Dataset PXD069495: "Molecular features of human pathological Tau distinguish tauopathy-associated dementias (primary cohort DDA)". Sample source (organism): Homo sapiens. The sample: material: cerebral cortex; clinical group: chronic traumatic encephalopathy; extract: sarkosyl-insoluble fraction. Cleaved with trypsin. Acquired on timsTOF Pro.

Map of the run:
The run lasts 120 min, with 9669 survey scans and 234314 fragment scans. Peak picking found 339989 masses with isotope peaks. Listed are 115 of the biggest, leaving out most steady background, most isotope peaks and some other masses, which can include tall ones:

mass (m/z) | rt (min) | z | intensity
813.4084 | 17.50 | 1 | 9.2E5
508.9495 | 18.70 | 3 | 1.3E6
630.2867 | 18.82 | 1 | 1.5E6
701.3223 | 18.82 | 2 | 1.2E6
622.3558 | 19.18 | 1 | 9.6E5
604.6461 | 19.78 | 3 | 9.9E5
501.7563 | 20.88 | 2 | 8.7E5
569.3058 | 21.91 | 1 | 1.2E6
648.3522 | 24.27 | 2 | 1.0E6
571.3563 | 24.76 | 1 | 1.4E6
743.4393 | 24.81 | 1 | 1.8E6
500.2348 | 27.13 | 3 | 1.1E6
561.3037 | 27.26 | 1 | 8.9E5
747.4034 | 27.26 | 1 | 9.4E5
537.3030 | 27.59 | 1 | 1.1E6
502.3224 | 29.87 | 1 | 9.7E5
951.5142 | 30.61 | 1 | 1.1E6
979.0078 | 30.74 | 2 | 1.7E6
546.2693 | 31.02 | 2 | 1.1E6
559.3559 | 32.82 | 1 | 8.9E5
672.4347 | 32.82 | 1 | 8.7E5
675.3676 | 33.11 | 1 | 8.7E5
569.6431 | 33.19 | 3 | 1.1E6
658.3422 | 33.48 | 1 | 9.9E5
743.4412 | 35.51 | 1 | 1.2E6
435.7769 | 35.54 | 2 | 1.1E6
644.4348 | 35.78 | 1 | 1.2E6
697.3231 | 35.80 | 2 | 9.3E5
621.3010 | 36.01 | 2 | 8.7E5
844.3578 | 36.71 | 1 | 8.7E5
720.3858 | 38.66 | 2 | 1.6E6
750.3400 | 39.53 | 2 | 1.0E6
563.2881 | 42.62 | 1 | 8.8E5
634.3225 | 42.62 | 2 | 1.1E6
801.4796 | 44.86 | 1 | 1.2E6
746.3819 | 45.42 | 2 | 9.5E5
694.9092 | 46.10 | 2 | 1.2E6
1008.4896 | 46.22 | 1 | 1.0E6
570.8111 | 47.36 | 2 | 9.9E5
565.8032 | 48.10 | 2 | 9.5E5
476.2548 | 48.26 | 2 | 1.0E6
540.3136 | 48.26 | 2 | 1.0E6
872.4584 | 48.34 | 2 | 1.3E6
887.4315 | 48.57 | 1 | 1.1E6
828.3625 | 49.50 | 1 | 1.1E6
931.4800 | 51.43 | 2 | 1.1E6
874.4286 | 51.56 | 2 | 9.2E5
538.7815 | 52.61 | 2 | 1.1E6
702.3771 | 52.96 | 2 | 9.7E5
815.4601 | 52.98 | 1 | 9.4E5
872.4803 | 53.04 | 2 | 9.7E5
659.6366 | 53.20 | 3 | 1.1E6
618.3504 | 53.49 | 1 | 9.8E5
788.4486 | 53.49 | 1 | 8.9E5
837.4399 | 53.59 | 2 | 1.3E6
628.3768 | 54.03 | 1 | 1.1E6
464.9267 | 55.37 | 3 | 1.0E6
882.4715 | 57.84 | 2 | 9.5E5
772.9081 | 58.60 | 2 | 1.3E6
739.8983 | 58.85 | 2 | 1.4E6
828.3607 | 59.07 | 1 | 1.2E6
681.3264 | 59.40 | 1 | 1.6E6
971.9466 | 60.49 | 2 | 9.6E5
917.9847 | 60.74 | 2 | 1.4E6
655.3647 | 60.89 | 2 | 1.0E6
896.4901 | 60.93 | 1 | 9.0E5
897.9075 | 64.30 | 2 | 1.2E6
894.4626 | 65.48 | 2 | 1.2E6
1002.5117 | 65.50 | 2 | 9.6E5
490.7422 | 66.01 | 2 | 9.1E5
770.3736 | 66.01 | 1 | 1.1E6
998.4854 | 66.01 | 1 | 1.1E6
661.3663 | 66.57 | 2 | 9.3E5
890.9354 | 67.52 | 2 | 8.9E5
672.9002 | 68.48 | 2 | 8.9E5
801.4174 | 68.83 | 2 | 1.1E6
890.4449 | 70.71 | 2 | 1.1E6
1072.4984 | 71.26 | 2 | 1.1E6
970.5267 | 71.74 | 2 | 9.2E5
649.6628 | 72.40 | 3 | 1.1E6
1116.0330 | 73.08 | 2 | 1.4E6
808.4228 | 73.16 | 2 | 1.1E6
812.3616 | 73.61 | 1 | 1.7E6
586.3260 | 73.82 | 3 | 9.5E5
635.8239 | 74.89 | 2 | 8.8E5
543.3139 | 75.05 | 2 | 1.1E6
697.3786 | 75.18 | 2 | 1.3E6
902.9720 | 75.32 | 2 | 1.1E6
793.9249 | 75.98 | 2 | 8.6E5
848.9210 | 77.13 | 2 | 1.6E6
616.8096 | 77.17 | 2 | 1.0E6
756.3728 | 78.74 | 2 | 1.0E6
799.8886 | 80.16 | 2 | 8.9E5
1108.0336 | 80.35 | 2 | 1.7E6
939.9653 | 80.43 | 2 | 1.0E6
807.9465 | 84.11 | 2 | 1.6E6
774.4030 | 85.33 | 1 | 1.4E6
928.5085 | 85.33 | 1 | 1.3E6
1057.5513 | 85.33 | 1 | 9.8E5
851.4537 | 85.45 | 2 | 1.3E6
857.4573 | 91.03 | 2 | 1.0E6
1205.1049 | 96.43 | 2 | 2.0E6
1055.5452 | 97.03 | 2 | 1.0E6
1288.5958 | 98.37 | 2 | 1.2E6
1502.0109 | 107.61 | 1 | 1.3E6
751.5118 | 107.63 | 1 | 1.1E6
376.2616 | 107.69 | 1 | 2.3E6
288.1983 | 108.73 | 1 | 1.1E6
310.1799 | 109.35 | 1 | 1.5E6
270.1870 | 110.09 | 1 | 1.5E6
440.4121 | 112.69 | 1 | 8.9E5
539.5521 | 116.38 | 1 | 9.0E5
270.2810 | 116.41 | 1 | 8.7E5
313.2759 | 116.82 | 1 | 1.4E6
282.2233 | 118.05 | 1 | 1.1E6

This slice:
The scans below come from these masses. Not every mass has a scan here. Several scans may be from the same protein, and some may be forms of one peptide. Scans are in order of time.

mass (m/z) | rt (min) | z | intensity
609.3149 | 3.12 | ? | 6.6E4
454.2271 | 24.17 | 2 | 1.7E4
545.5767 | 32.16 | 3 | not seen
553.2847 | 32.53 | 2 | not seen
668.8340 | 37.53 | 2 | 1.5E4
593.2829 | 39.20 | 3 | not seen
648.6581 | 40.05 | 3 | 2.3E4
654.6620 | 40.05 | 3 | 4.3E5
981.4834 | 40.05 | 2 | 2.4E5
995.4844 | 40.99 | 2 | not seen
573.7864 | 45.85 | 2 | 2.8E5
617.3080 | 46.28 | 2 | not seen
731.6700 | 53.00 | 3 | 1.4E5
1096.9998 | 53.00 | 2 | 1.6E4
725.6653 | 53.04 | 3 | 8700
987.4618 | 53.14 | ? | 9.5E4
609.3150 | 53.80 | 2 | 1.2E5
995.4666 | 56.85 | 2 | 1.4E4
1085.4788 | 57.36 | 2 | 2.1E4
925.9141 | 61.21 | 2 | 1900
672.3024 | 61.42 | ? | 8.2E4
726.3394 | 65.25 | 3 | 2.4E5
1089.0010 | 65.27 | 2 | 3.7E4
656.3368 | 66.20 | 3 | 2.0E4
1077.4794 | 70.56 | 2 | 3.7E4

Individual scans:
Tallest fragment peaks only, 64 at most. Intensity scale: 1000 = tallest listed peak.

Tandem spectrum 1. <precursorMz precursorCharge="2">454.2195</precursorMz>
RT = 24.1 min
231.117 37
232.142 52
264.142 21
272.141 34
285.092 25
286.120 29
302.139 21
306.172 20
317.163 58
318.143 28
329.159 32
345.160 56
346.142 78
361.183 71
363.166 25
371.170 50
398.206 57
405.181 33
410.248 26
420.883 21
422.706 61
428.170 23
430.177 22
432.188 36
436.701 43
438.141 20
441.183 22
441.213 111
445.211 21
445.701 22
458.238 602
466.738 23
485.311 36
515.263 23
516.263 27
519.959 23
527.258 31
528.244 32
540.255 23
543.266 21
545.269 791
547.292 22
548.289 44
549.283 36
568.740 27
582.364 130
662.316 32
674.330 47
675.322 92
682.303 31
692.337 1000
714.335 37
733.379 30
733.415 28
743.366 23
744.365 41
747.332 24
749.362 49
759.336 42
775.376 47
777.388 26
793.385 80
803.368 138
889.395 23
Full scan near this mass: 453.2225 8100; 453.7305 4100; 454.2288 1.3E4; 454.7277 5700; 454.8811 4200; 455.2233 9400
Ion assignments: 692.337: y6; 545.269: y5; 458.238: y4; 441.213: y4-NH3; 675.322: y6-NH3; 793.385: y7; 346.142: b3-NH3; 361.183: y3; 345.160: b3-H2O; 232.142: y2; 775.376: y7-H2O; 674.330: y6-H2O; 432.188: b4-H2O; 528.244: y5-NH3; 527.258: y5-H2O; 363.166: b3; 445.701: p-NH3^2; 445.211: p-H2O^2
Match: NTFSPEGR 99%
Source protein: Proteasome subunit alpha type-5 (PSMA5, P28066)

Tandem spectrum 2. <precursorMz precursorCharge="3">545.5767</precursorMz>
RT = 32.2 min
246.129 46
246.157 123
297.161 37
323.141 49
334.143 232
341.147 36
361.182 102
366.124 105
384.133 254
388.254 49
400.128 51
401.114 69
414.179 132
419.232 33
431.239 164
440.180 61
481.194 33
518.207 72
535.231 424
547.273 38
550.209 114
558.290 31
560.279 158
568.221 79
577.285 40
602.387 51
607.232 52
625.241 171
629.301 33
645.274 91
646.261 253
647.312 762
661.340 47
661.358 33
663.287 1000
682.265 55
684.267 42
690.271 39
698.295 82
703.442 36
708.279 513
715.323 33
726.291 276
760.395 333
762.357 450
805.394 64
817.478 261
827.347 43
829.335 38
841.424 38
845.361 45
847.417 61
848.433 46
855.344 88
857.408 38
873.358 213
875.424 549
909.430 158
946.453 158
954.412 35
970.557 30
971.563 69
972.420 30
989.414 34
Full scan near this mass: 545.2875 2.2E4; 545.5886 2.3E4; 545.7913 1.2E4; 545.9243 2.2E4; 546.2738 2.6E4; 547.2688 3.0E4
Ion assignments: 663.287: y5; 708.279: b7-H2O; 762.357: y6; 535.231: y4; 726.291: b7; 384.133: b3; 646.261: y5-NH3; 873.358: b8; 625.241: b6; 909.430: y7; 246.157: y2; 550.209: b5-H2O; 366.124: b3-H2O; 361.182: y3; 645.274: y5-H2O; 855.344: b8-H2O; 698.295: a7; 568.221: b5; 518.207: y4-NH3; 607.232: b6-H2O; 323.141: y5-H2O^2; 845.361: a8; 954.412: b9-H2O; 481.194: b4; 972.420: b9
Match: HMDPSGTFVQC(pam)DAR 99%
Source protein: Proteasome subunit alpha type-5 (PSMA5, P28066)

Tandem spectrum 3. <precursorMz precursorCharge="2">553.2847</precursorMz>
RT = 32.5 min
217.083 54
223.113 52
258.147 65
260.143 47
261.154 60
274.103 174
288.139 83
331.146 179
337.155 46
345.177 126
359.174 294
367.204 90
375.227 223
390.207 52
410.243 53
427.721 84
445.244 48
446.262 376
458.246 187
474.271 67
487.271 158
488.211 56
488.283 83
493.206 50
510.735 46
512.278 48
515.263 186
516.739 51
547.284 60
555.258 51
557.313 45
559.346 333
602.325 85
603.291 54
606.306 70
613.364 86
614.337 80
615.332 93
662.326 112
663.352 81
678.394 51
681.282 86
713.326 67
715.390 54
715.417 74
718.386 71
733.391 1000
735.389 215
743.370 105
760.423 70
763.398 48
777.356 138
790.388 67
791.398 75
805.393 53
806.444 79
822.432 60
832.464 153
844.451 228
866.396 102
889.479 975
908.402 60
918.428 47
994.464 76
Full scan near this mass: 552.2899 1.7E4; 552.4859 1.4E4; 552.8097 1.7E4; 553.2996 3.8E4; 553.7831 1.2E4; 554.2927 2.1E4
Ion assignments: 733.391: y6; 889.479: y8; 446.262: y4; 559.346: y5; 359.174: internal C(pam)LA; 375.227: y3; 458.246: internal VC(pam)LA; 331.146: internal GVC(pam); 274.103: b3; 832.464: y7; 367.204: y6^2; 288.139: internal C(pam)L; 713.326: b7-H2O; 258.147: y2-H2O; 217.083: b2; 715.390: y6-H2O; 445.244: y8^2; 260.143: internal C(pam)L-CO
Match: SEGVC(pam)LAVEK 99%
Source protein: Proteasome subunit alpha type-5 (PSMA5, P28066)

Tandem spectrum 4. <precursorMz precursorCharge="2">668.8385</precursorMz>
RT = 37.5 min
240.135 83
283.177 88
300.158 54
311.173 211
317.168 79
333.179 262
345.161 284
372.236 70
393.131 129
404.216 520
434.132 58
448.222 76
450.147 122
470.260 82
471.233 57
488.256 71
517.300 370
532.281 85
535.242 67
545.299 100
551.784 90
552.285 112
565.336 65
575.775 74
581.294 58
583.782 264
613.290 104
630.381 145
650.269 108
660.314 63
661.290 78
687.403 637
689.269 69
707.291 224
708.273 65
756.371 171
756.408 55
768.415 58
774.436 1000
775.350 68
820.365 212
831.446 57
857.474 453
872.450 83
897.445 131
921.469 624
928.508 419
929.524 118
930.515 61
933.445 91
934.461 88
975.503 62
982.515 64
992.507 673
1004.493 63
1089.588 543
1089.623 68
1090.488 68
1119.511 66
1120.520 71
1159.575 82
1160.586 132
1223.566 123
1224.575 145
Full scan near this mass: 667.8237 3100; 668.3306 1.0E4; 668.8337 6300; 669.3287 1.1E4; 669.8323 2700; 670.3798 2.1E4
Ion assignments: 774.436: y8; 992.507: y10; 687.403: y7; 921.469: y9; 404.216: y4; 857.474: y9-CH4SO; 928.508: y10-CH4SO; 517.300: y5; 345.161: b3; 583.782: y11^2; 333.179: y3; 707.291: b7; 820.365: b8; 756.371: b8-CH4SO; 630.381: y6; 1224.575: y12+i; 1223.566: y12; 450.147: internal GC(pam)AM(ox); 552.285: y11-CH4SO^2+i; 650.269: b6; 933.445: b9; 551.784: y11-CH4SO^2; 1159.575: y12-CH4SO; 317.168: a3; 1120.520: b11+i; 689.269: b7-H2O; 1119.511: b11; 660.314: p-NH3^2; 1004.493: b10; 300.158: internal IAD
Match: IGC(pam)AM(ox)SGLIADAK 99%
Source protein: Proteasome subunit alpha type-5 (PSMA5, P28066)

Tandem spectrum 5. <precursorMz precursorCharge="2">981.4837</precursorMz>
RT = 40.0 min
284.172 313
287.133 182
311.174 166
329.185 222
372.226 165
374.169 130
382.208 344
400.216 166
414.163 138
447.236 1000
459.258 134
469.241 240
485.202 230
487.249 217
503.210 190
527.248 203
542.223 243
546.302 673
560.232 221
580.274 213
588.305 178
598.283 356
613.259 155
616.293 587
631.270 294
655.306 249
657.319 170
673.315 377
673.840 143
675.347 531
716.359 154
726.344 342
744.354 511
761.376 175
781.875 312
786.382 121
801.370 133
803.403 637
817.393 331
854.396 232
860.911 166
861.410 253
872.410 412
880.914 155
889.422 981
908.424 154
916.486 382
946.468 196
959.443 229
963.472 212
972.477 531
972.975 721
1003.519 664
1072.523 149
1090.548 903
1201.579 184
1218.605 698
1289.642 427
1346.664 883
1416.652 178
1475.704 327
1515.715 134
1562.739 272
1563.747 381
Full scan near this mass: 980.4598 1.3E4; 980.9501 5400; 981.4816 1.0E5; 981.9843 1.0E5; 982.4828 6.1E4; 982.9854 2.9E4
Ion assignments: 447.236: y3; 889.422: y17^2; 1090.548: y9; 1346.664: y12; 972.975: p-NH3^2; 1218.605: y10; 546.302: y4; 1003.519: y8; 803.403: y6; 616.293: b7; 675.347: y5; 972.477: p-H2O^2; 744.354: b9; 1289.642: y11; 872.410: b10; 916.486: y7; 1563.747: y14+i; 673.315: b8; 598.283: b7-H2O; 382.208: b5-H2O; 726.344: b9-H2O; 817.393: y15^2; 1475.704: y13; 284.172: y2; 781.875: y14^2; 1562.739: y14; 861.410: y16^2+i; 655.306: b8-H2O; 469.241: b6-H2O; 854.396: b10-H2O; 959.443: b11; 329.185: b4; 487.249: b6; 1201.579: y10-NH3; 287.133: internal AQS; 1416.652: b15; 311.174: b4-H2O; 860.911: y16^2; 400.216: b5; 372.226: a5; 880.914: y17-NH3^2; 908.424: b18^2; 716.359: a9; 1072.523: y9-H2O; 673.840: y12^2; 1515.715: b16; 459.258: a6; 374.169: internal AQSS; 786.382: y6-NH3
Match: AIGSASEGAQSSLQEVYHK 99%
Source protein: Proteasome subunit alpha type-5 (PSMA5, P28066)

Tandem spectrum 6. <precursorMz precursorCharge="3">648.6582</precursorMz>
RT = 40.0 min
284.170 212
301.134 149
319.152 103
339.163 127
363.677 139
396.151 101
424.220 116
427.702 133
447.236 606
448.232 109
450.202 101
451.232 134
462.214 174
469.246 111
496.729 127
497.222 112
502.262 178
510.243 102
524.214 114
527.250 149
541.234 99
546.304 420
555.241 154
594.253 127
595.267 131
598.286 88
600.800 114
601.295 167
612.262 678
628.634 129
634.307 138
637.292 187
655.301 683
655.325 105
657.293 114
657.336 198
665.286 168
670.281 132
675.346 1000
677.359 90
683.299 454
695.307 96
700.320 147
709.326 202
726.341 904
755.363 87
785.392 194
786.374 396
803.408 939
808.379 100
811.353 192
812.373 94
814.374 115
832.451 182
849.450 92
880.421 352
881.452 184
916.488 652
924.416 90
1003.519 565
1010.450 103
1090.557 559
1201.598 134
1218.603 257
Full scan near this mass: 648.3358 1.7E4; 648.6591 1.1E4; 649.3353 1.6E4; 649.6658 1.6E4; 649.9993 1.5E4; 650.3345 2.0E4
Relative to scan 5, this peptide measures about 18.00 Da lighter. The peaks in common include that scan's y3, y4, y5, y6, y7, y8, y9 and y10. Moved by the same mass, divided by the ion's charge: that scan's b6 to 469.246, b7 to 598.286, b8 to 655.301, b9 to 726.341, y15^2 to 808.379.
Ion assignments: 675.346: y5; 803.408: y6; 726.341: b9; 655.301: b8; 916.488: y7; 447.236: y3; 1003.519: y8; 1090.557: y9; 546.304: y4; 786.374: y6-NH3; 880.421: y17^2; 1218.603: y10; 284.170: y2; 657.336: y5-H2O; 785.392: y6-H2O; 637.292: b8-H2O; 502.262: y8^2; 601.295: y10-NH3^2; 451.232: b6-H2O; 1201.598: y10-NH3; 600.800: y10-H2O^2; 469.246: b6; 1010.450: b12-H2O; 808.379: y15^2; 924.416: b11-NH3; 598.286: b7
Match: AIGSAS(-h2o)EGAQSSLQEVYHK 55%; else AIGS(-h2o)ASEGAQSSLQEVYHK 20%; else AIGSASE(-h2o)GAQSSLQEVYHK 10%
The fragments leave the site open.
Source protein: Proteasome subunit alpha type-5 (PSMA5, P28066)

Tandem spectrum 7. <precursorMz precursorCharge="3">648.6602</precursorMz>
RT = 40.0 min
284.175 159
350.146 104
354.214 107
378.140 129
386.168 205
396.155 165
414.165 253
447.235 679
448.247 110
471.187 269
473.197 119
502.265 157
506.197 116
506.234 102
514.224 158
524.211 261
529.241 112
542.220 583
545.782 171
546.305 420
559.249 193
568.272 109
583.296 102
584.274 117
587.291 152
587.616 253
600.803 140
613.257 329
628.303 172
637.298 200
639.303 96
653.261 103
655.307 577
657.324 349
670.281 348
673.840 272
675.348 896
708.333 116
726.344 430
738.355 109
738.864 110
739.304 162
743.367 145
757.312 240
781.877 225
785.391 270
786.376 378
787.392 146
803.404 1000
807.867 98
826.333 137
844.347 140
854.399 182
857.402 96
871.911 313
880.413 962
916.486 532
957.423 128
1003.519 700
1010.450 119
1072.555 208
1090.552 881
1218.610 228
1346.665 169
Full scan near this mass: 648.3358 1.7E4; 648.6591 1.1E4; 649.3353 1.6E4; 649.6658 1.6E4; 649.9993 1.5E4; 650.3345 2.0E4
Against scan 5, the neutral mass is about 17.99 Da lighter. Shared peaks include that scan's y6, y7, y8, y9, y10, y12, y12^2 and y14^2. Moved by the same mass, divided by the ion's charge: that scan's b8 to 655.307, b9 to 726.344, b10 to 854.399, y17^2 to 880.413.
Ion assignments: 803.404: y6; 880.413: y17^2; 675.348: y5; 1090.552: y9; 1003.519: y8; 447.235: y3; 655.307: b8; 916.486: y7; 726.344: b9; 546.305: y4; 786.376: y6-NH3; 657.324: y5-H2O; 871.911: y17-NH3^2; 673.840: y12^2; 785.391: y6-H2O; 1218.610: y10; 781.877: y14^2; 1072.555: y9-H2O; 386.168: internal EGAQ; 637.298: b8-H2O; 854.399: b10; 545.782: y9^2; 1346.665: y12; 284.175: y2; 502.265: y8^2; 600.803: y10-H2O^2; 1010.450: b12-H2O; 708.333: b9-H2O; 529.241: internal EVYH; 568.272: y16^3; 738.355: y13^2
Match: AIGS(-h2o)ASEGAQSSLQEVYHK 80%
Source protein: Proteasome subunit alpha type-5 (PSMA5, P28066), if the peptide is right

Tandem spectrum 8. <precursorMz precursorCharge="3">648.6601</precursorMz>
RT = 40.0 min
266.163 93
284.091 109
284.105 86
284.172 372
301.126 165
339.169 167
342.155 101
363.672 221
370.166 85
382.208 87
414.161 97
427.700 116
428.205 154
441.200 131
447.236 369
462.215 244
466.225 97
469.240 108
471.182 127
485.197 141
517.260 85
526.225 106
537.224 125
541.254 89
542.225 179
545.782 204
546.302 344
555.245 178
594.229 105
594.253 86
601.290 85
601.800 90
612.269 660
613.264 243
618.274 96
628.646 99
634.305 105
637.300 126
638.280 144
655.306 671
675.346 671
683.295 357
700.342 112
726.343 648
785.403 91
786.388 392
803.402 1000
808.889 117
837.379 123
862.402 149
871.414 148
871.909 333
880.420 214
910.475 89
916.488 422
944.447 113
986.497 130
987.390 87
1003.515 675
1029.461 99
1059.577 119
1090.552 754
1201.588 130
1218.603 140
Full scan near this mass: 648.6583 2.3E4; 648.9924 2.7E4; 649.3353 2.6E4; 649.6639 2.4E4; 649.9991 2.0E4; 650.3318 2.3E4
Ion assignments: 803.402: y6; 1090.552: y9; 1003.515: y8; 655.306: b8; 675.346: y5; 726.343: b9; 916.488: y7; 786.388: y6-NH3; 284.172: y2; 447.236: y3; 546.302: y4; 871.909: y17-NH3^2; 880.420: y17^2; 545.782: y9^2; 871.414: y17-H2O^2; 1218.603: y10; 1201.588: y10-NH3; 986.497: y8-NH3; 637.300: b8-H2O; 837.379: b10-NH3; 469.240: b6-H2O; 266.163: y2-H2O; 785.403: y6-H2O; 382.208: b5-H2O; 601.290: y10-NH3^2
Match: AIGSASE(-h2o)GAQSSLQEVYHK 30%; else AIGSAS(-h2o)EGAQSSLQEVYHK 30%; else AIGS(-h2o)ASEGAQSSLQEVYHK 25%
The fragments leave the site open.
Source protein: Proteasome subunit alpha type-5 (PSMA5, P28066)

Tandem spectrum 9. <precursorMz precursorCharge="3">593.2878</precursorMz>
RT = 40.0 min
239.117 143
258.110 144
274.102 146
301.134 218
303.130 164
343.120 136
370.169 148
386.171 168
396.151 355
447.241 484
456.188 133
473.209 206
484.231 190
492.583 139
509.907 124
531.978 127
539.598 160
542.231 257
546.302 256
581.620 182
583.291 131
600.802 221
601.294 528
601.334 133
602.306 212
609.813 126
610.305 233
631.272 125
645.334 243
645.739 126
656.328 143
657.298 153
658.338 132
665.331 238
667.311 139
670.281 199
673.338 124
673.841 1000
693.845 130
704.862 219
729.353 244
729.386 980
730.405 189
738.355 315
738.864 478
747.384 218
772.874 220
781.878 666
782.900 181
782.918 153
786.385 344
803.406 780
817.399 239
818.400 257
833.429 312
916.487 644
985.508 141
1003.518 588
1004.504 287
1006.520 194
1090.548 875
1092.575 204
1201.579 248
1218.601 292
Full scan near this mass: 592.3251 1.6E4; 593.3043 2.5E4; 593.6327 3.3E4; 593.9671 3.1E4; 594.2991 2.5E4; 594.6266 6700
Against scan 5, this peptide measures about 184.11 Da lighter. Recurring here: that scan's y6, y7, y8, y9, y10, y12^2, y14^2 and y15^2. Moved by the same mass: scan 5's b6 to 303.130 (b4 here).
Ion assignments: 673.841: y12^2; 1090.548: y9; 803.406: y6; 781.878: y14^2; 916.487: y7; 1003.518: y8; 601.294: y10-NH3^2; 447.241: y3; 786.385: y6-NH3; 738.355: y13^2; 1218.601: y10; 542.231: b7-H2O; 546.302: y4; 1201.579: y10-NH3; 729.353: y13-H2O^2; 645.334: y11^2; 817.399: y15^2; 665.331: y12-NH3^2; 600.802: y10-H2O^2; 772.874: y14-H2O^2; 670.281: b8-H2O; 303.130: b4; 274.102: internal SEG; 258.110: internal QE; 985.508: y8-H2O; 609.813: y10^2
Match: GSASEGAQSSLQEVYHK 99%
Source protein: Proteasome subunit alpha type-5 (PSMA5, P28066)

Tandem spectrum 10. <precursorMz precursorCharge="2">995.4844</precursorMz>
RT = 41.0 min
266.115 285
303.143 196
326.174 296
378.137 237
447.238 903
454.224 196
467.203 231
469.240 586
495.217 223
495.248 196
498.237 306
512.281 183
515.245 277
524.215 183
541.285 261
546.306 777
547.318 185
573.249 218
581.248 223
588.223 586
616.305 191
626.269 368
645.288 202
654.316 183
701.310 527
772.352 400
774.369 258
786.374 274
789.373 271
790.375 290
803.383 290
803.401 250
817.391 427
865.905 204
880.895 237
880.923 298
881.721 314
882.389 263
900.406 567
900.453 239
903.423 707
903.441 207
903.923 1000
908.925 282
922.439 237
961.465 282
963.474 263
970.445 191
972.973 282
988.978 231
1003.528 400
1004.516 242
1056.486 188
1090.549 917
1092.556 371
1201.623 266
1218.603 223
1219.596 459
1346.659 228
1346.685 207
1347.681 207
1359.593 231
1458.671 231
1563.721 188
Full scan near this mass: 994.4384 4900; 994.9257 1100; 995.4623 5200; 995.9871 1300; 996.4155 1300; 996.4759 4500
Against scan 5, the neutral mass is about 28.00 Da heavier. Recurring here: scan 5's y3, y4, y6, y8, y9, y10, y12 and y15^2. Shifted by that mass, divided by the ion's charge: scan 5's b6 to 515.245, b8 to 701.310, b9 to 772.352, b10 to 900.406, b18^2 to 922.439.
Ion assignments: 903.923: y17^2+i; 1090.549: y9; 447.238: y3; 546.306: y4; 903.423: y17^2; 900.406: b10; 701.310: b8; 817.391: y15^2; 772.352: b9; 1003.528: y8; 626.269: b7-H2O; 515.245: b6; 786.374: y6-NH3; 882.389: b10-H2O; 803.401: y6; 922.439: b18^2; 1458.671: y13-NH3; 1346.659: y12; 1218.603: y10; 865.905: y16-H2O^2
Match: AIGS(fo)ASEGAQSSLQEVYHK 50%; else (fo)-AIGSASEGAQSSLQEVYHK 15%; else AIGSAS(fo)EGAQSSLQEVYHK 10%
The fragments leave the site open.
Source protein: Proteasome subunit alpha type-5 (PSMA5, P28066), if the peptide is right

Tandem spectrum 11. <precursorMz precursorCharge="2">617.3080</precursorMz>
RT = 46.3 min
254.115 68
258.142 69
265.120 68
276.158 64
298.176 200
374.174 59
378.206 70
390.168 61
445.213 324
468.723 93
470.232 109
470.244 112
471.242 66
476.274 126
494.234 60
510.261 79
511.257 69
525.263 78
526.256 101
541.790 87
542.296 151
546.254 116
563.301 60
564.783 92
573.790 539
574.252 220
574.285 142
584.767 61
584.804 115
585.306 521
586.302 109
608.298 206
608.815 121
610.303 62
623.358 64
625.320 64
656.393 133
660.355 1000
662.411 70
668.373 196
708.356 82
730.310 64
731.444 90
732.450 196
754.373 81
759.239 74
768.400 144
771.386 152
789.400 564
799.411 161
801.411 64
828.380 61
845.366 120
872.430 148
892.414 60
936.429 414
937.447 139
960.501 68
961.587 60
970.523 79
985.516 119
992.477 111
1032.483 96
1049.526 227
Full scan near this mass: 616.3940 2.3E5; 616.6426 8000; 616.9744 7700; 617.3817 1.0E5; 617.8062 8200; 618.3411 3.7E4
Ion assignments: 660.355: y6; 789.400: y7; 573.790: y10^2; 585.306: p-CH4SO^2; 936.429: y8; 445.213: b4; 1049.526: y9; 574.252: b5; 608.298: p-H2O^2; 298.176: b3; 771.386: y7-H2O; 476.274: y4; 845.366: b8; 985.516: y9-CH4SO; 1032.483: y9-NH3; 468.723: y8^2; 564.783: y10-H2O^2; 541.790: y10-CH4SO^2; 525.263: y9^2; 258.142: y2-H2O; 276.158: y2; 390.168: internal LM(ox)E; 563.301: y5
Match: SPLM(ox)EPSSIEK 99%
Source protein: Proteasome subunit alpha type-5 (PSMA5, P28066)

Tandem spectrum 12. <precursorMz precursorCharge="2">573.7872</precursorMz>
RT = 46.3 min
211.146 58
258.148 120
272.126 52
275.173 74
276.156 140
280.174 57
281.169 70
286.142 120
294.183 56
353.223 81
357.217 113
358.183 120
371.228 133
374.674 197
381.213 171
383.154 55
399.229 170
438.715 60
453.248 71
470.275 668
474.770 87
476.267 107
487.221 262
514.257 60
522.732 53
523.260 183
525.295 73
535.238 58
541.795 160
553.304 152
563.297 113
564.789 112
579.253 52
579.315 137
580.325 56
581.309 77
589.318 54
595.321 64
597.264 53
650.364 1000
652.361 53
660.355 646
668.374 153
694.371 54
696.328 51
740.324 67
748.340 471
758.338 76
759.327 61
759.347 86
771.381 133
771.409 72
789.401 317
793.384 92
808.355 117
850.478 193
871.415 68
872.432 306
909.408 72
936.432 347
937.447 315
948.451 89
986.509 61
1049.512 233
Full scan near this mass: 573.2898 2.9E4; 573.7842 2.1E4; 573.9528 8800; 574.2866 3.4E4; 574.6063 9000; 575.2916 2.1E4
Against scan 11, this peptide measures about 87.04 Da lighter. The peaks in common include that scan's y2, y4, y5, y6, y7, y8 and y9. Moved by the same mass: that scan's b5 to 487.221 (b4 here), b8 to 758.338 (b7 here).
Ion assignments: 660.355: y6; 936.432: y8; 789.401: y7; 872.432: y8-CH4SO; 487.221: b4; 1049.512: y9; 276.156: y2; 371.228: y3-H2O; 771.381: y7-H2O; 258.148: y2-H2O; 358.183: b3; 563.297: y5; 564.789: p-H2O^2; 476.267: y4; 758.338: b7; 871.415: b8; 740.324: b7-H2O; 211.146: b2
Match: PLM(ox)EPSSIEK 99%
Source protein: Proteasome subunit alpha type-5 (PSMA5, P28066)

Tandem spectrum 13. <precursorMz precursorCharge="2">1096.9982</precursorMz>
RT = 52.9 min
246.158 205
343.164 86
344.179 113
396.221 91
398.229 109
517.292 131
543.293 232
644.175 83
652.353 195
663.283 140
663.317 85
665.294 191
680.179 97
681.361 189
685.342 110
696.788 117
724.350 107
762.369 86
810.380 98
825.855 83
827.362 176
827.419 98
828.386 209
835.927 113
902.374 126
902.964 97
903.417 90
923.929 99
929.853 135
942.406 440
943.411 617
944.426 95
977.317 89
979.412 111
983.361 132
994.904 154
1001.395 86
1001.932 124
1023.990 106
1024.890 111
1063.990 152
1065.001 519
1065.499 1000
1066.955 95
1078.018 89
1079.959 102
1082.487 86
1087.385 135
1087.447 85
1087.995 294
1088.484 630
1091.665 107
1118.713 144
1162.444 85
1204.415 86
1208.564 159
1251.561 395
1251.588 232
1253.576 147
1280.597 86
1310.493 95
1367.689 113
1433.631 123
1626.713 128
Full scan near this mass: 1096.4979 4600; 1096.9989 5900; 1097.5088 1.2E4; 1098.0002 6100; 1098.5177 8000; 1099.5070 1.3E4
Against scan 2, the neutral mass is about 558.27 Da heavier. Recurring here: that scan's y2, y5 and y6. Moved by the same mass: scan 2's b3 to 942.406 (b8 here).
Ion assignments: 1065.499: p-CH4SO^2+i; 1088.484: p-NH3^2; 1065.001: p-CH4SO^2; 942.406: b8; 1087.995: p-H2O^2; 543.293: b5; 1251.588: y11; 246.158: y2; 663.283: y5; 396.221: b4; 343.164: internal PSGT; 762.369: y6; 663.317: b6-NH3; 825.855: y14^2
Match: GPQLFHM(ox)DPSGTFVQC(pam)DAR 90%
Source protein: Proteasome subunit alpha type-5 (PSMA5, P28066)

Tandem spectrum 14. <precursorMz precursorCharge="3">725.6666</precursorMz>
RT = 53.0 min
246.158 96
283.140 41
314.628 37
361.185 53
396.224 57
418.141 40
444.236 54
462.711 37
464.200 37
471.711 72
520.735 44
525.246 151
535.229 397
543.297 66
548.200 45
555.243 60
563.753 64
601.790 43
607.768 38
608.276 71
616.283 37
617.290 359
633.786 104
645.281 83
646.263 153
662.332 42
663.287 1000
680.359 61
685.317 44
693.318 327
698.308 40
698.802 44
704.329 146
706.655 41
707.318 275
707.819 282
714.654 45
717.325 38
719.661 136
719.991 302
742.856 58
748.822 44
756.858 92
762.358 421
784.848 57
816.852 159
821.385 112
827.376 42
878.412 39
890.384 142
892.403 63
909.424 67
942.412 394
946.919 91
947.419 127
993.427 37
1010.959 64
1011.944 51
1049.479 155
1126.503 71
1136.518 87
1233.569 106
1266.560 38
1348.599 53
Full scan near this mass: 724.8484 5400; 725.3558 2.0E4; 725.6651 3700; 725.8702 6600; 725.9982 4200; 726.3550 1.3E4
Against scan 13, the neutral mass is about 18.00 Da lighter. Shared peaks include scan 13's b4, b5, b8, y2, y5 and y6. Shifted by that mass, divided by the ion's charge: scan 13's y11 to 1233.569, y14^2 to 816.852.
Ion assignments: 663.287: y5; 762.358: y6; 535.229: y4; 942.412: b8; 617.290: y11^2; 719.991: p-NH3^3; 707.819: b13^2+i; 707.318: b13^2; 816.852: y14^2; 1049.479: y9; 646.263: y5-NH3; 525.246: y9^2; 704.329: p-CH4SO^3; 890.384: y15^2; 719.661: p-H2O^3; 947.419: y16^2+i; 1233.569: y11; 633.786: b12^2; 246.158: y2; 756.858: b14^2; 946.919: y16^2; 1136.518: y10; 645.281: y5-H2O; 471.711: b8^2; 608.276: y11-H2O^2; 1126.503: b10; 909.424: y7; 543.297: b5; 563.753: b10^2; 1010.959: y17^2; 892.403: y7-NH3; 680.359: b6; 555.243: b10-NH3^2; 396.224: b4; 784.848: y14-CH4SO^2; 361.185: y3; 1348.599: y12; 698.802: b13-NH3^2; 827.376: b7; 662.332: b6-H2O; 706.655: y18^3; 283.140: b3; 418.141: internal QC(pam)D; 698.308: b13-H2O^2; 878.412: b8-CH4SO; 1266.560: b12; 462.711: b8-H2O^2
Match: GPQLFHM(ox)DPSGT(-h2o)FVQC(pam)DAR 85%
Source protein: Proteasome subunit alpha type-5 (PSMA5, P28066)

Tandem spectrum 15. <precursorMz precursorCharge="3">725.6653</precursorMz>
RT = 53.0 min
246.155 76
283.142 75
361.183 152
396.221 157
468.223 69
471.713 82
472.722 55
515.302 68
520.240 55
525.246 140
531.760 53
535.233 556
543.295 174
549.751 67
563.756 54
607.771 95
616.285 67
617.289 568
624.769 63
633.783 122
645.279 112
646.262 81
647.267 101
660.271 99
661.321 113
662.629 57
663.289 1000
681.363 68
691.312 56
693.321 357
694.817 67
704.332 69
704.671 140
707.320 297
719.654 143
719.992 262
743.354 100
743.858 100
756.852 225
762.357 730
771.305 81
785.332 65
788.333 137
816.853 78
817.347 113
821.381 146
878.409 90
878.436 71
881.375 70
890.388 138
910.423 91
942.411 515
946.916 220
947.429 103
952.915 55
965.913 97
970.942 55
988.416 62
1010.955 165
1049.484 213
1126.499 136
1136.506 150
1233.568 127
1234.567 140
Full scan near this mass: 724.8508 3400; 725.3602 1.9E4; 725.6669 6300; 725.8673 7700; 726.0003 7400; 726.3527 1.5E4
The same precursor as scan 14 and at about the same time. The peaks in common include scan 14's y9^2, y10, y11, y11^2, y14^2, y15^2, y16^2 and y17^2.
Ion assignments: 663.289: y5; 762.357: y6; 617.289: y11^2; 535.233: y4; 942.411: b8; 707.320: b13^2; 719.992: p-NH3^3; 756.852: b14^2; 946.916: y16^2; 1049.484: y9; 543.295: b5; 1010.955: y17^2; 396.221: b4; 361.183: y3; 1136.506: y10; 719.654: p-H2O^3; 704.671: p-CH4SO^3+i; 525.246: y9^2; 1234.567: y11+i; 890.388: y15^2; 1126.499: b10; 1233.568: y11; 633.783: b12^2; 645.279: y5-H2O; 471.713: b8^2; 646.262: y5-NH3; 816.853: y14^2; 246.155: y2; 283.142: b3; 881.375: y15-H2O^2; 704.332: p-CH4SO^3; 515.302: a5; 624.769: b12-H2O^2; 520.240: b9^2; 563.756: b10^2
Match: GPQLFHM(ox)DPSGT(-h2o)FVQC(pam)DAR 85%
Source protein: Proteasome subunit alpha type-5 (PSMA5, P28066)

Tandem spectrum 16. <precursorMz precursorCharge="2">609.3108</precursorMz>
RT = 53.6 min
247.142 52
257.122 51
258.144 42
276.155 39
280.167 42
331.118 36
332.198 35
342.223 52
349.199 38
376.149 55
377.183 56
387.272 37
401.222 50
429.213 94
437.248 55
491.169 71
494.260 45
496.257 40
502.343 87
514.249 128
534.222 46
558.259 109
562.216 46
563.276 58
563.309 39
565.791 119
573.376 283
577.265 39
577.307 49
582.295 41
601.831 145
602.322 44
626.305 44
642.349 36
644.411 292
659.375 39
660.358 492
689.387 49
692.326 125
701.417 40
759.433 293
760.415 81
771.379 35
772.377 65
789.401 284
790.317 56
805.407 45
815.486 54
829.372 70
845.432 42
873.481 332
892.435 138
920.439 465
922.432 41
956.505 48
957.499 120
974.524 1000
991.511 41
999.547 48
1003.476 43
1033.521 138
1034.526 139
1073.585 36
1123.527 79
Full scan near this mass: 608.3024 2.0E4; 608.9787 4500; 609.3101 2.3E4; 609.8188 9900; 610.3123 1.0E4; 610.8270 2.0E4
Compared with scan 11, this peptide measures about 15.99 Da lighter. Shared peaks include scan 11's y2, y5, y6 and y7. Shifted by that mass: scan 11's b4 to 429.213, b5 to 558.259, b8 to 829.372, y8 to 920.439, y9 to 1033.521.
Ion assignments: 660.358: y6; 920.439: y8; 789.401: y7; 1034.526: y9+i; 1033.521: y9; 514.249: internal PSSIE; 565.791: y10^2; 558.259: b5; 429.213: b4; 829.372: b8; 772.377: y7-NH3; 401.222: a4; 280.167: b3-H2O; 258.144: y2-H2O; 276.155: y2; 563.309: y5; 642.349: y6-H2O; 771.379: y7-H2O
Match: SPLMEPSSIEK 99%
Source protein: Proteasome subunit alpha type-5 (PSMA5, P28066)

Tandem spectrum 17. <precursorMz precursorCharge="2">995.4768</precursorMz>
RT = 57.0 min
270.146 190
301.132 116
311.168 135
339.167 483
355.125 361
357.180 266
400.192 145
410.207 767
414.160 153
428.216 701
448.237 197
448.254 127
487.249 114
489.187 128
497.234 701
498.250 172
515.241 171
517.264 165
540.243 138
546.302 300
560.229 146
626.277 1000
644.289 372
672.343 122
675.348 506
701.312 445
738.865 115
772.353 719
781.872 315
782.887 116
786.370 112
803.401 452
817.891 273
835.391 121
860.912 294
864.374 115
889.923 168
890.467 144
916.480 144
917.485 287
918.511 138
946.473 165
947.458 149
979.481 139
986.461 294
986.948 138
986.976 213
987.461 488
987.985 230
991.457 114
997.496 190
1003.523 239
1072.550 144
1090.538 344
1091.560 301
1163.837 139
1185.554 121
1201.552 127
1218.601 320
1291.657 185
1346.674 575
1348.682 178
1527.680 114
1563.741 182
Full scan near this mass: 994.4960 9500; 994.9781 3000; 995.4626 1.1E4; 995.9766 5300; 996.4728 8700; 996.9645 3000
Relative to scan 5, the neutral mass is about 27.99 Da heavier. Recurring here: scan 5's y6, y7, y8, y9, y10, y12, y14^2 and y16^2. Shifted by that mass: that scan's b4 to 357.180, b6 to 515.241, b7 to 644.289, b8 to 701.312, b9 to 772.353.
Ion assignments: 626.277: b7-H2O; 410.207: b5-H2O; 772.353: b9; 428.216: b5; 497.234: b6-H2O; 1346.674: y12; 675.348: y5; 339.167: b4-H2O; 803.401: y6; 701.312: b8; 644.289: b7; 1090.538: y9; 1218.601: y10; 781.872: y14^2; 546.302: y4; 860.912: y16^2; 986.461: p-H2O^2; 357.180: b4; 1003.523: y8; 986.976: p-NH3^2; 270.146: b3; 515.241: b6; 916.480: y7; 1072.550: y9-H2O; 301.132: internal YH; 487.249: a6; 786.370: y6-NH3
Match: (fo)-AIGSASEGAQSSLQEVYHK 90%
Source protein: Proteasome subunit alpha type-5 (PSMA5, P28066)

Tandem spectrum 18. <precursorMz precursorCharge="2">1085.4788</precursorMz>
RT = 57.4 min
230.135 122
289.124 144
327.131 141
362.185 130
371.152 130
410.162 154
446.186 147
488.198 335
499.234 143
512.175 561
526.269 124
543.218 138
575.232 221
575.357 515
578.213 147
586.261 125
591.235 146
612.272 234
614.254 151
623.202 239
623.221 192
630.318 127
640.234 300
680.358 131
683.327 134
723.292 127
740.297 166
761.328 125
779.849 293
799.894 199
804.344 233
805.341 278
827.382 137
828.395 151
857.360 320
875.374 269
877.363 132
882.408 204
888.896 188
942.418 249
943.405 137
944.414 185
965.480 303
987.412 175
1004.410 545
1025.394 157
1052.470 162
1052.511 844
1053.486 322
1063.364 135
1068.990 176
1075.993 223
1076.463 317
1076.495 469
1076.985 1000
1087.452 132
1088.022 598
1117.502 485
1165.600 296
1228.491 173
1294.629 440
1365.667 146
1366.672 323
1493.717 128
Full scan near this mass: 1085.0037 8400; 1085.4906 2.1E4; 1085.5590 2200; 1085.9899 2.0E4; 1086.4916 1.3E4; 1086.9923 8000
Ion assignments: 512.175: y4; 1076.463: p-H2O^2; 640.234: y5; 942.418: b8; 623.202: y5-NH3; 944.414: y16^2; 987.412: y8; 827.382: b7; 680.358: b6; 526.269: b5-NH3
Match: GPQLFHM(ox)DPSGTFVQC(triox)DAR 35%
Source protein: Proteasome subunit alpha type-5 (PSMA5, P28066), if the peptide is right

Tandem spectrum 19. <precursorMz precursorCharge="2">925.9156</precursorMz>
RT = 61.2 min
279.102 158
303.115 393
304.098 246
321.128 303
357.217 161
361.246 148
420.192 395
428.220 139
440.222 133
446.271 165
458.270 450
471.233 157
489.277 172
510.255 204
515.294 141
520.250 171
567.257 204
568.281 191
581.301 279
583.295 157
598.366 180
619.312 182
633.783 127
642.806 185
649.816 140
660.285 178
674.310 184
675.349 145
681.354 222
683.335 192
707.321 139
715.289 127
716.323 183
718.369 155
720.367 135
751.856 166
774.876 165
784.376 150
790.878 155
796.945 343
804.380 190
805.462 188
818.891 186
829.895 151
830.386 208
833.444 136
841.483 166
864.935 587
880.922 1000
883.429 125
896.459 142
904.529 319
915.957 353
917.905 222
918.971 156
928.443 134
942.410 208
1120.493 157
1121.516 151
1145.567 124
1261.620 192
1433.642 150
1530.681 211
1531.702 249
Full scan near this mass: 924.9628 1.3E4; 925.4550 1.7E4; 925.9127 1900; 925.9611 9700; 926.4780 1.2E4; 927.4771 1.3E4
Ion assignments: 420.192: y3; 303.115: y2-H2O; 321.128: y2; 304.098: y2-NH3; 1530.681: b14; 942.410: b8; 567.257: y4; 716.323: b13^2; 829.895: b15^2; 707.321: y6-H2O; 633.783: b12-H2O^2
Match: GPQLFHM(ox)DPSGTFVQC(pam) 65%
Source protein: Proteasome subunit alpha type-5 (PSMA5, P28066), if the peptide is right

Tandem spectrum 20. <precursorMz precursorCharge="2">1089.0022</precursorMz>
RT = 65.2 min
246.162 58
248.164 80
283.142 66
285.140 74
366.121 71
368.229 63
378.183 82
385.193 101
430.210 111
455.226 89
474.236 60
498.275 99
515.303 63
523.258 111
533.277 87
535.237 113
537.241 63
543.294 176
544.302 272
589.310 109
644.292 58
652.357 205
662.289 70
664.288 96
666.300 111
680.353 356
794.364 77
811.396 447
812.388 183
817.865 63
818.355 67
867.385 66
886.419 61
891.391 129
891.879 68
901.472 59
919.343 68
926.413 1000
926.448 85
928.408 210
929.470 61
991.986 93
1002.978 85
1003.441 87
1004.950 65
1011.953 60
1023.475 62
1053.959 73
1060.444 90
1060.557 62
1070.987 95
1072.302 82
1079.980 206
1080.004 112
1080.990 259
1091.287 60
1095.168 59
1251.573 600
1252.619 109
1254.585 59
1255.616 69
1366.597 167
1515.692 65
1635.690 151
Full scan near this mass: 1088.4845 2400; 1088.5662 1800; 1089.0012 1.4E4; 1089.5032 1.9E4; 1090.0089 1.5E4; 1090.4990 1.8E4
Relative to scan 13, this peptide measures about 15.99 Da lighter. Shared peaks include scan 13's b5 and y11. Shifted by that mass, divided by the ion's charge: scan 13's b8 to 926.413, y14^2 to 817.865.
Ion assignments: 926.413: b8; 1251.573: y11; 811.396: b7; 680.353: b6; 652.357: a6; 543.294: b5; 1366.597: y12; 891.391: y15^2; 535.237: y4; 1080.004: p-H2O^2; 1003.441: y17-NH3^2; 794.364: b7-NH3; 283.142: b3; 515.303: a5; 817.865: y14^2; 1023.475: b9; 1011.953: y17^2
Match: GPQLFHMDPSGTFVQC(pam)DAR 99%
Source protein: Proteasome subunit alpha type-5 (PSMA5, P28066)

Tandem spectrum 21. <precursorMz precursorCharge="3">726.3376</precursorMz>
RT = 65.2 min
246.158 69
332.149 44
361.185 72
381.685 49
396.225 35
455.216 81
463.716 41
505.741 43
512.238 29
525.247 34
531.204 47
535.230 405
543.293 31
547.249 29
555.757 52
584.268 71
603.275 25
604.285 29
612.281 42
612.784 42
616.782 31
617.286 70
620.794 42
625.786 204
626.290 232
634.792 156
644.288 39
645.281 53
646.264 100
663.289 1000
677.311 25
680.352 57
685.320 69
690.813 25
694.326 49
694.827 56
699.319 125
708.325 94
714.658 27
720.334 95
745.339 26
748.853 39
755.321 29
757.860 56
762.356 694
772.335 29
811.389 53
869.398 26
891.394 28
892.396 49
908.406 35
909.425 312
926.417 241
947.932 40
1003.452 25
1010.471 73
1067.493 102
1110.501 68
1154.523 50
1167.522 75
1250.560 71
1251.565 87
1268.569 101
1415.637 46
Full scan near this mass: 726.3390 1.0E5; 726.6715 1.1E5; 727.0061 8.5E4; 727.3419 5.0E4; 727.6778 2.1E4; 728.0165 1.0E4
The same neutral mass as scan 20, in a different charge state and at about the same time. Shared peaks include that scan's b5, b6, b7, b8, y4, y11 and y15^2.
Ion assignments: 663.289: y5; 762.356: y6; 535.230: y4; 909.425: y7; 926.417: b8; 626.290: y11^2; 625.786: b12-H2O^2; 634.792: b12^2; 699.319: b13-H2O^2; 1067.493: y9; 1268.569: b12; 646.264: y5-NH3; 720.334: p-H2O^3; 708.325: b13^2; 1251.565: y11; 455.216: y7^2; 1167.522: b11; 1010.471: y8; 361.185: y3; 1250.560: b12-H2O; 584.268: b11^2; 617.286: y11-H2O^2; 246.158: y2; 1110.501: b10; 680.352: b6; 757.860: b14^2; 645.281: y5-H2O; 811.389: b7; 555.757: b10^2; 1154.523: y10; 892.396: y7-NH3; 381.685: y6^2; 531.204: internal FHMD; 1415.637: b13; 332.149: y5^2; 505.741: y8^2; 463.716: b8^2; 947.932: y16^2; 748.853: b14-H2O^2; 908.406: b8-H2O; 396.225: b4; 525.247: y9-H2O^2; 543.293: b5; 547.249: b10-NH3^2; 512.238: b9^2; 891.394: y15^2; 745.339: y6-NH3; 1003.452: y17-NH3^2
Match: GPQLFHMDPSGTFVQC(pam)DAR 99%
Source protein: Proteasome subunit alpha type-5 (PSMA5, P28066)

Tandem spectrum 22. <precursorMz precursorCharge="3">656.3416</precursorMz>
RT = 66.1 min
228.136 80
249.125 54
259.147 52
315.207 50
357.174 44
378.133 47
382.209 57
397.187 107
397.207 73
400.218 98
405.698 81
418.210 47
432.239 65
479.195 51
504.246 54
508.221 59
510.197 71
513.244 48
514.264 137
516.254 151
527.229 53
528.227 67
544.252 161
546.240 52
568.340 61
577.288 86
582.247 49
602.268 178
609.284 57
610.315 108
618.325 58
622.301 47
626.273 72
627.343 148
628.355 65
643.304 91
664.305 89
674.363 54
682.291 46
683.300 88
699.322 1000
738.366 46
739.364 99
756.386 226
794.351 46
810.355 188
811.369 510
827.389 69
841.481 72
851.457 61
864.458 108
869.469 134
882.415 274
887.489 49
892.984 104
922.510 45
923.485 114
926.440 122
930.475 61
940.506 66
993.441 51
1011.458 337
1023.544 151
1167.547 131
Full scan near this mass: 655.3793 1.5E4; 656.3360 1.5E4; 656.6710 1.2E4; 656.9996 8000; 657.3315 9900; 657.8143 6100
Ion assignments: 699.322: y6; 756.386: b7; 810.355: y7-NH3; 602.268: y5; 544.252: internal PGQNF; 1023.544: b10-H2O; 627.343: b6; 514.264: b5; 869.469: b8; 926.440: y8; 923.485: b9-NH3; 610.315: b6-NH3; 739.364: b7-NH3; 400.218: b4; 228.136: b2; 841.481: a8; 940.506: b9; 851.457: b8-H2O; 382.209: b4-H2O; 682.291: y6-NH3; 738.366: b7-H2O; 357.174: internal NIE
Match: LNATNIELATVQPGQNFH 99%
Source protein: Proteasome subunit alpha type-5 (PSMA5, P28066)

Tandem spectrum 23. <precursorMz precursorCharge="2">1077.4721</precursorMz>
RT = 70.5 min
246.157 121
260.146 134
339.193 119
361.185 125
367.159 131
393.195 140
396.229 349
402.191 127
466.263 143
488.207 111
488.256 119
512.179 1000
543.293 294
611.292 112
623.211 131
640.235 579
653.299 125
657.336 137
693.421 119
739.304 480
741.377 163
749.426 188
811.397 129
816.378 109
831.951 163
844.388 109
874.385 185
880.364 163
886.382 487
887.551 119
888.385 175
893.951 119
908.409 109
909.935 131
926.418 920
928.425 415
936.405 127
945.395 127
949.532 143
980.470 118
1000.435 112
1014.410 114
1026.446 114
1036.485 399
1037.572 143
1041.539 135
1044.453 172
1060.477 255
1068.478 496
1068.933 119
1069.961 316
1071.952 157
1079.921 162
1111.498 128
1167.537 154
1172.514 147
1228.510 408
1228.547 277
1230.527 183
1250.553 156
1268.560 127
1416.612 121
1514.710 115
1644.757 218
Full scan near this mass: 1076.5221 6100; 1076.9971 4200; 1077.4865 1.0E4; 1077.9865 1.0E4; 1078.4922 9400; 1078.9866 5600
Compared with scan 20, the neutral mass is about 23.06 Da lighter. Shared peaks include that scan's b5, b7 and b8. Moved by the same mass, divided by the ion's charge: that scan's y4 to 512.179, y11 to 1228.510, y17^2 to 1000.435.
Ion assignments: 512.179: y4; 926.418: b8; 640.235: y5; 1068.478: p-H2O^2; 886.382: y7; 739.304: y6; 1228.510: y11; 396.229: b4; 543.293: b5; 888.385: b16-H2O^2; 1044.453: y9; 1250.553: b12-H2O; 1167.537: b11; 623.211: y5-NH3; 811.397: b7; 936.405: y16^2; 1268.560: b12; 361.185: y3; 246.157: y2; 1514.710: b14; 1026.446: y9-H2O; 1000.435: y17^2; 908.409: b8-H2O
Match: GPQLFHMDPSGTFVQC(triox)DAR 90%
Source protein: Proteasome subunit alpha type-5 (PSMA5, P28066)

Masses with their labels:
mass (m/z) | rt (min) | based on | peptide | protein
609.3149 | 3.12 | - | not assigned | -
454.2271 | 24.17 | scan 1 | NTFSPEGR | PSMA5
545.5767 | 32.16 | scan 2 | HMDPSGTFVQC(pam)DAR | PSMA5
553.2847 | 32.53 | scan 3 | SEGVC(pam)LAVEK | PSMA5
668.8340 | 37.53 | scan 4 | IGC(pam)AM(ox)SGLIADAK | PSMA5
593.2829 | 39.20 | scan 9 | GSASEGAQSSLQEVYHK | PSMA5
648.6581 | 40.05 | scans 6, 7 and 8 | AIGS(-h2o)ASEGAQSSLQEVYHK (uncertain) | PSMA5, if the peptide is right
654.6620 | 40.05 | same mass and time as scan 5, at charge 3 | AIGSASEGAQSSLQEVYHK | PSMA5
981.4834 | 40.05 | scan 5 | AIGSASEGAQSSLQEVYHK | PSMA5
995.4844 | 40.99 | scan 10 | AIGS(fo)ASEGAQSSLQEVYHK (uncertain) | PSMA5, if the peptide is right
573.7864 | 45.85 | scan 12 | PLM(ox)EPSSIEK | PSMA5
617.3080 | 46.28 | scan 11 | SPLM(ox)EPSSIEK | PSMA5
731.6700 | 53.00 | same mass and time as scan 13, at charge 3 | GPQLFHM(ox)DPSGTFVQC(pam)DAR | PSMA5
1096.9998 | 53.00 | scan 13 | GPQLFHM(ox)DPSGTFVQC(pam)DAR | PSMA5
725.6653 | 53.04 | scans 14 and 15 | GPQLFHM(ox)DPSGT(-h2o)FVQC(pam)DAR | PSMA5
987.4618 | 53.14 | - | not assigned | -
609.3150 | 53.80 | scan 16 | SPLMEPSSIEK | PSMA5
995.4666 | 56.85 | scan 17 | (fo)-AIGSASEGAQSSLQEVYHK | PSMA5
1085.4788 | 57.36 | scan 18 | GPQLFHM(ox)DPSGTFVQC(triox)DAR (only a guess) | PSMA5, if the peptide is right
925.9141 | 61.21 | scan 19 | GPQLFHM(ox)DPSGTFVQC(pam) (uncertain) | PSMA5, if the peptide is right
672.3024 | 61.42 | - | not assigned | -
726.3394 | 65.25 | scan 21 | GPQLFHMDPSGTFVQC(pam)DAR | PSMA5
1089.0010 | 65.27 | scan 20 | GPQLFHMDPSGTFVQC(pam)DAR | PSMA5
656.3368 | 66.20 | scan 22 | LNATNIELATVQPGQNFH | PSMA5
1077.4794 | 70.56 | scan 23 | GPQLFHMDPSGTFVQC(triox)DAR | PSMA5

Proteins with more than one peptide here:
- Scans 1, 2, 3, 4, 5, 6, 8, 9, 11, 12, 13, 14, 15, 16, 17, 20, 21, 22 and 23: 10 peptides of Proteasome subunit alpha type-5 (PSMA5, P28066). These scans cover residues 13-20, 43-52, 56-66, 74-86, 150-187 and 210-227 of its 241 residues. Scans 7, 10, 18 and 19 may belong here too.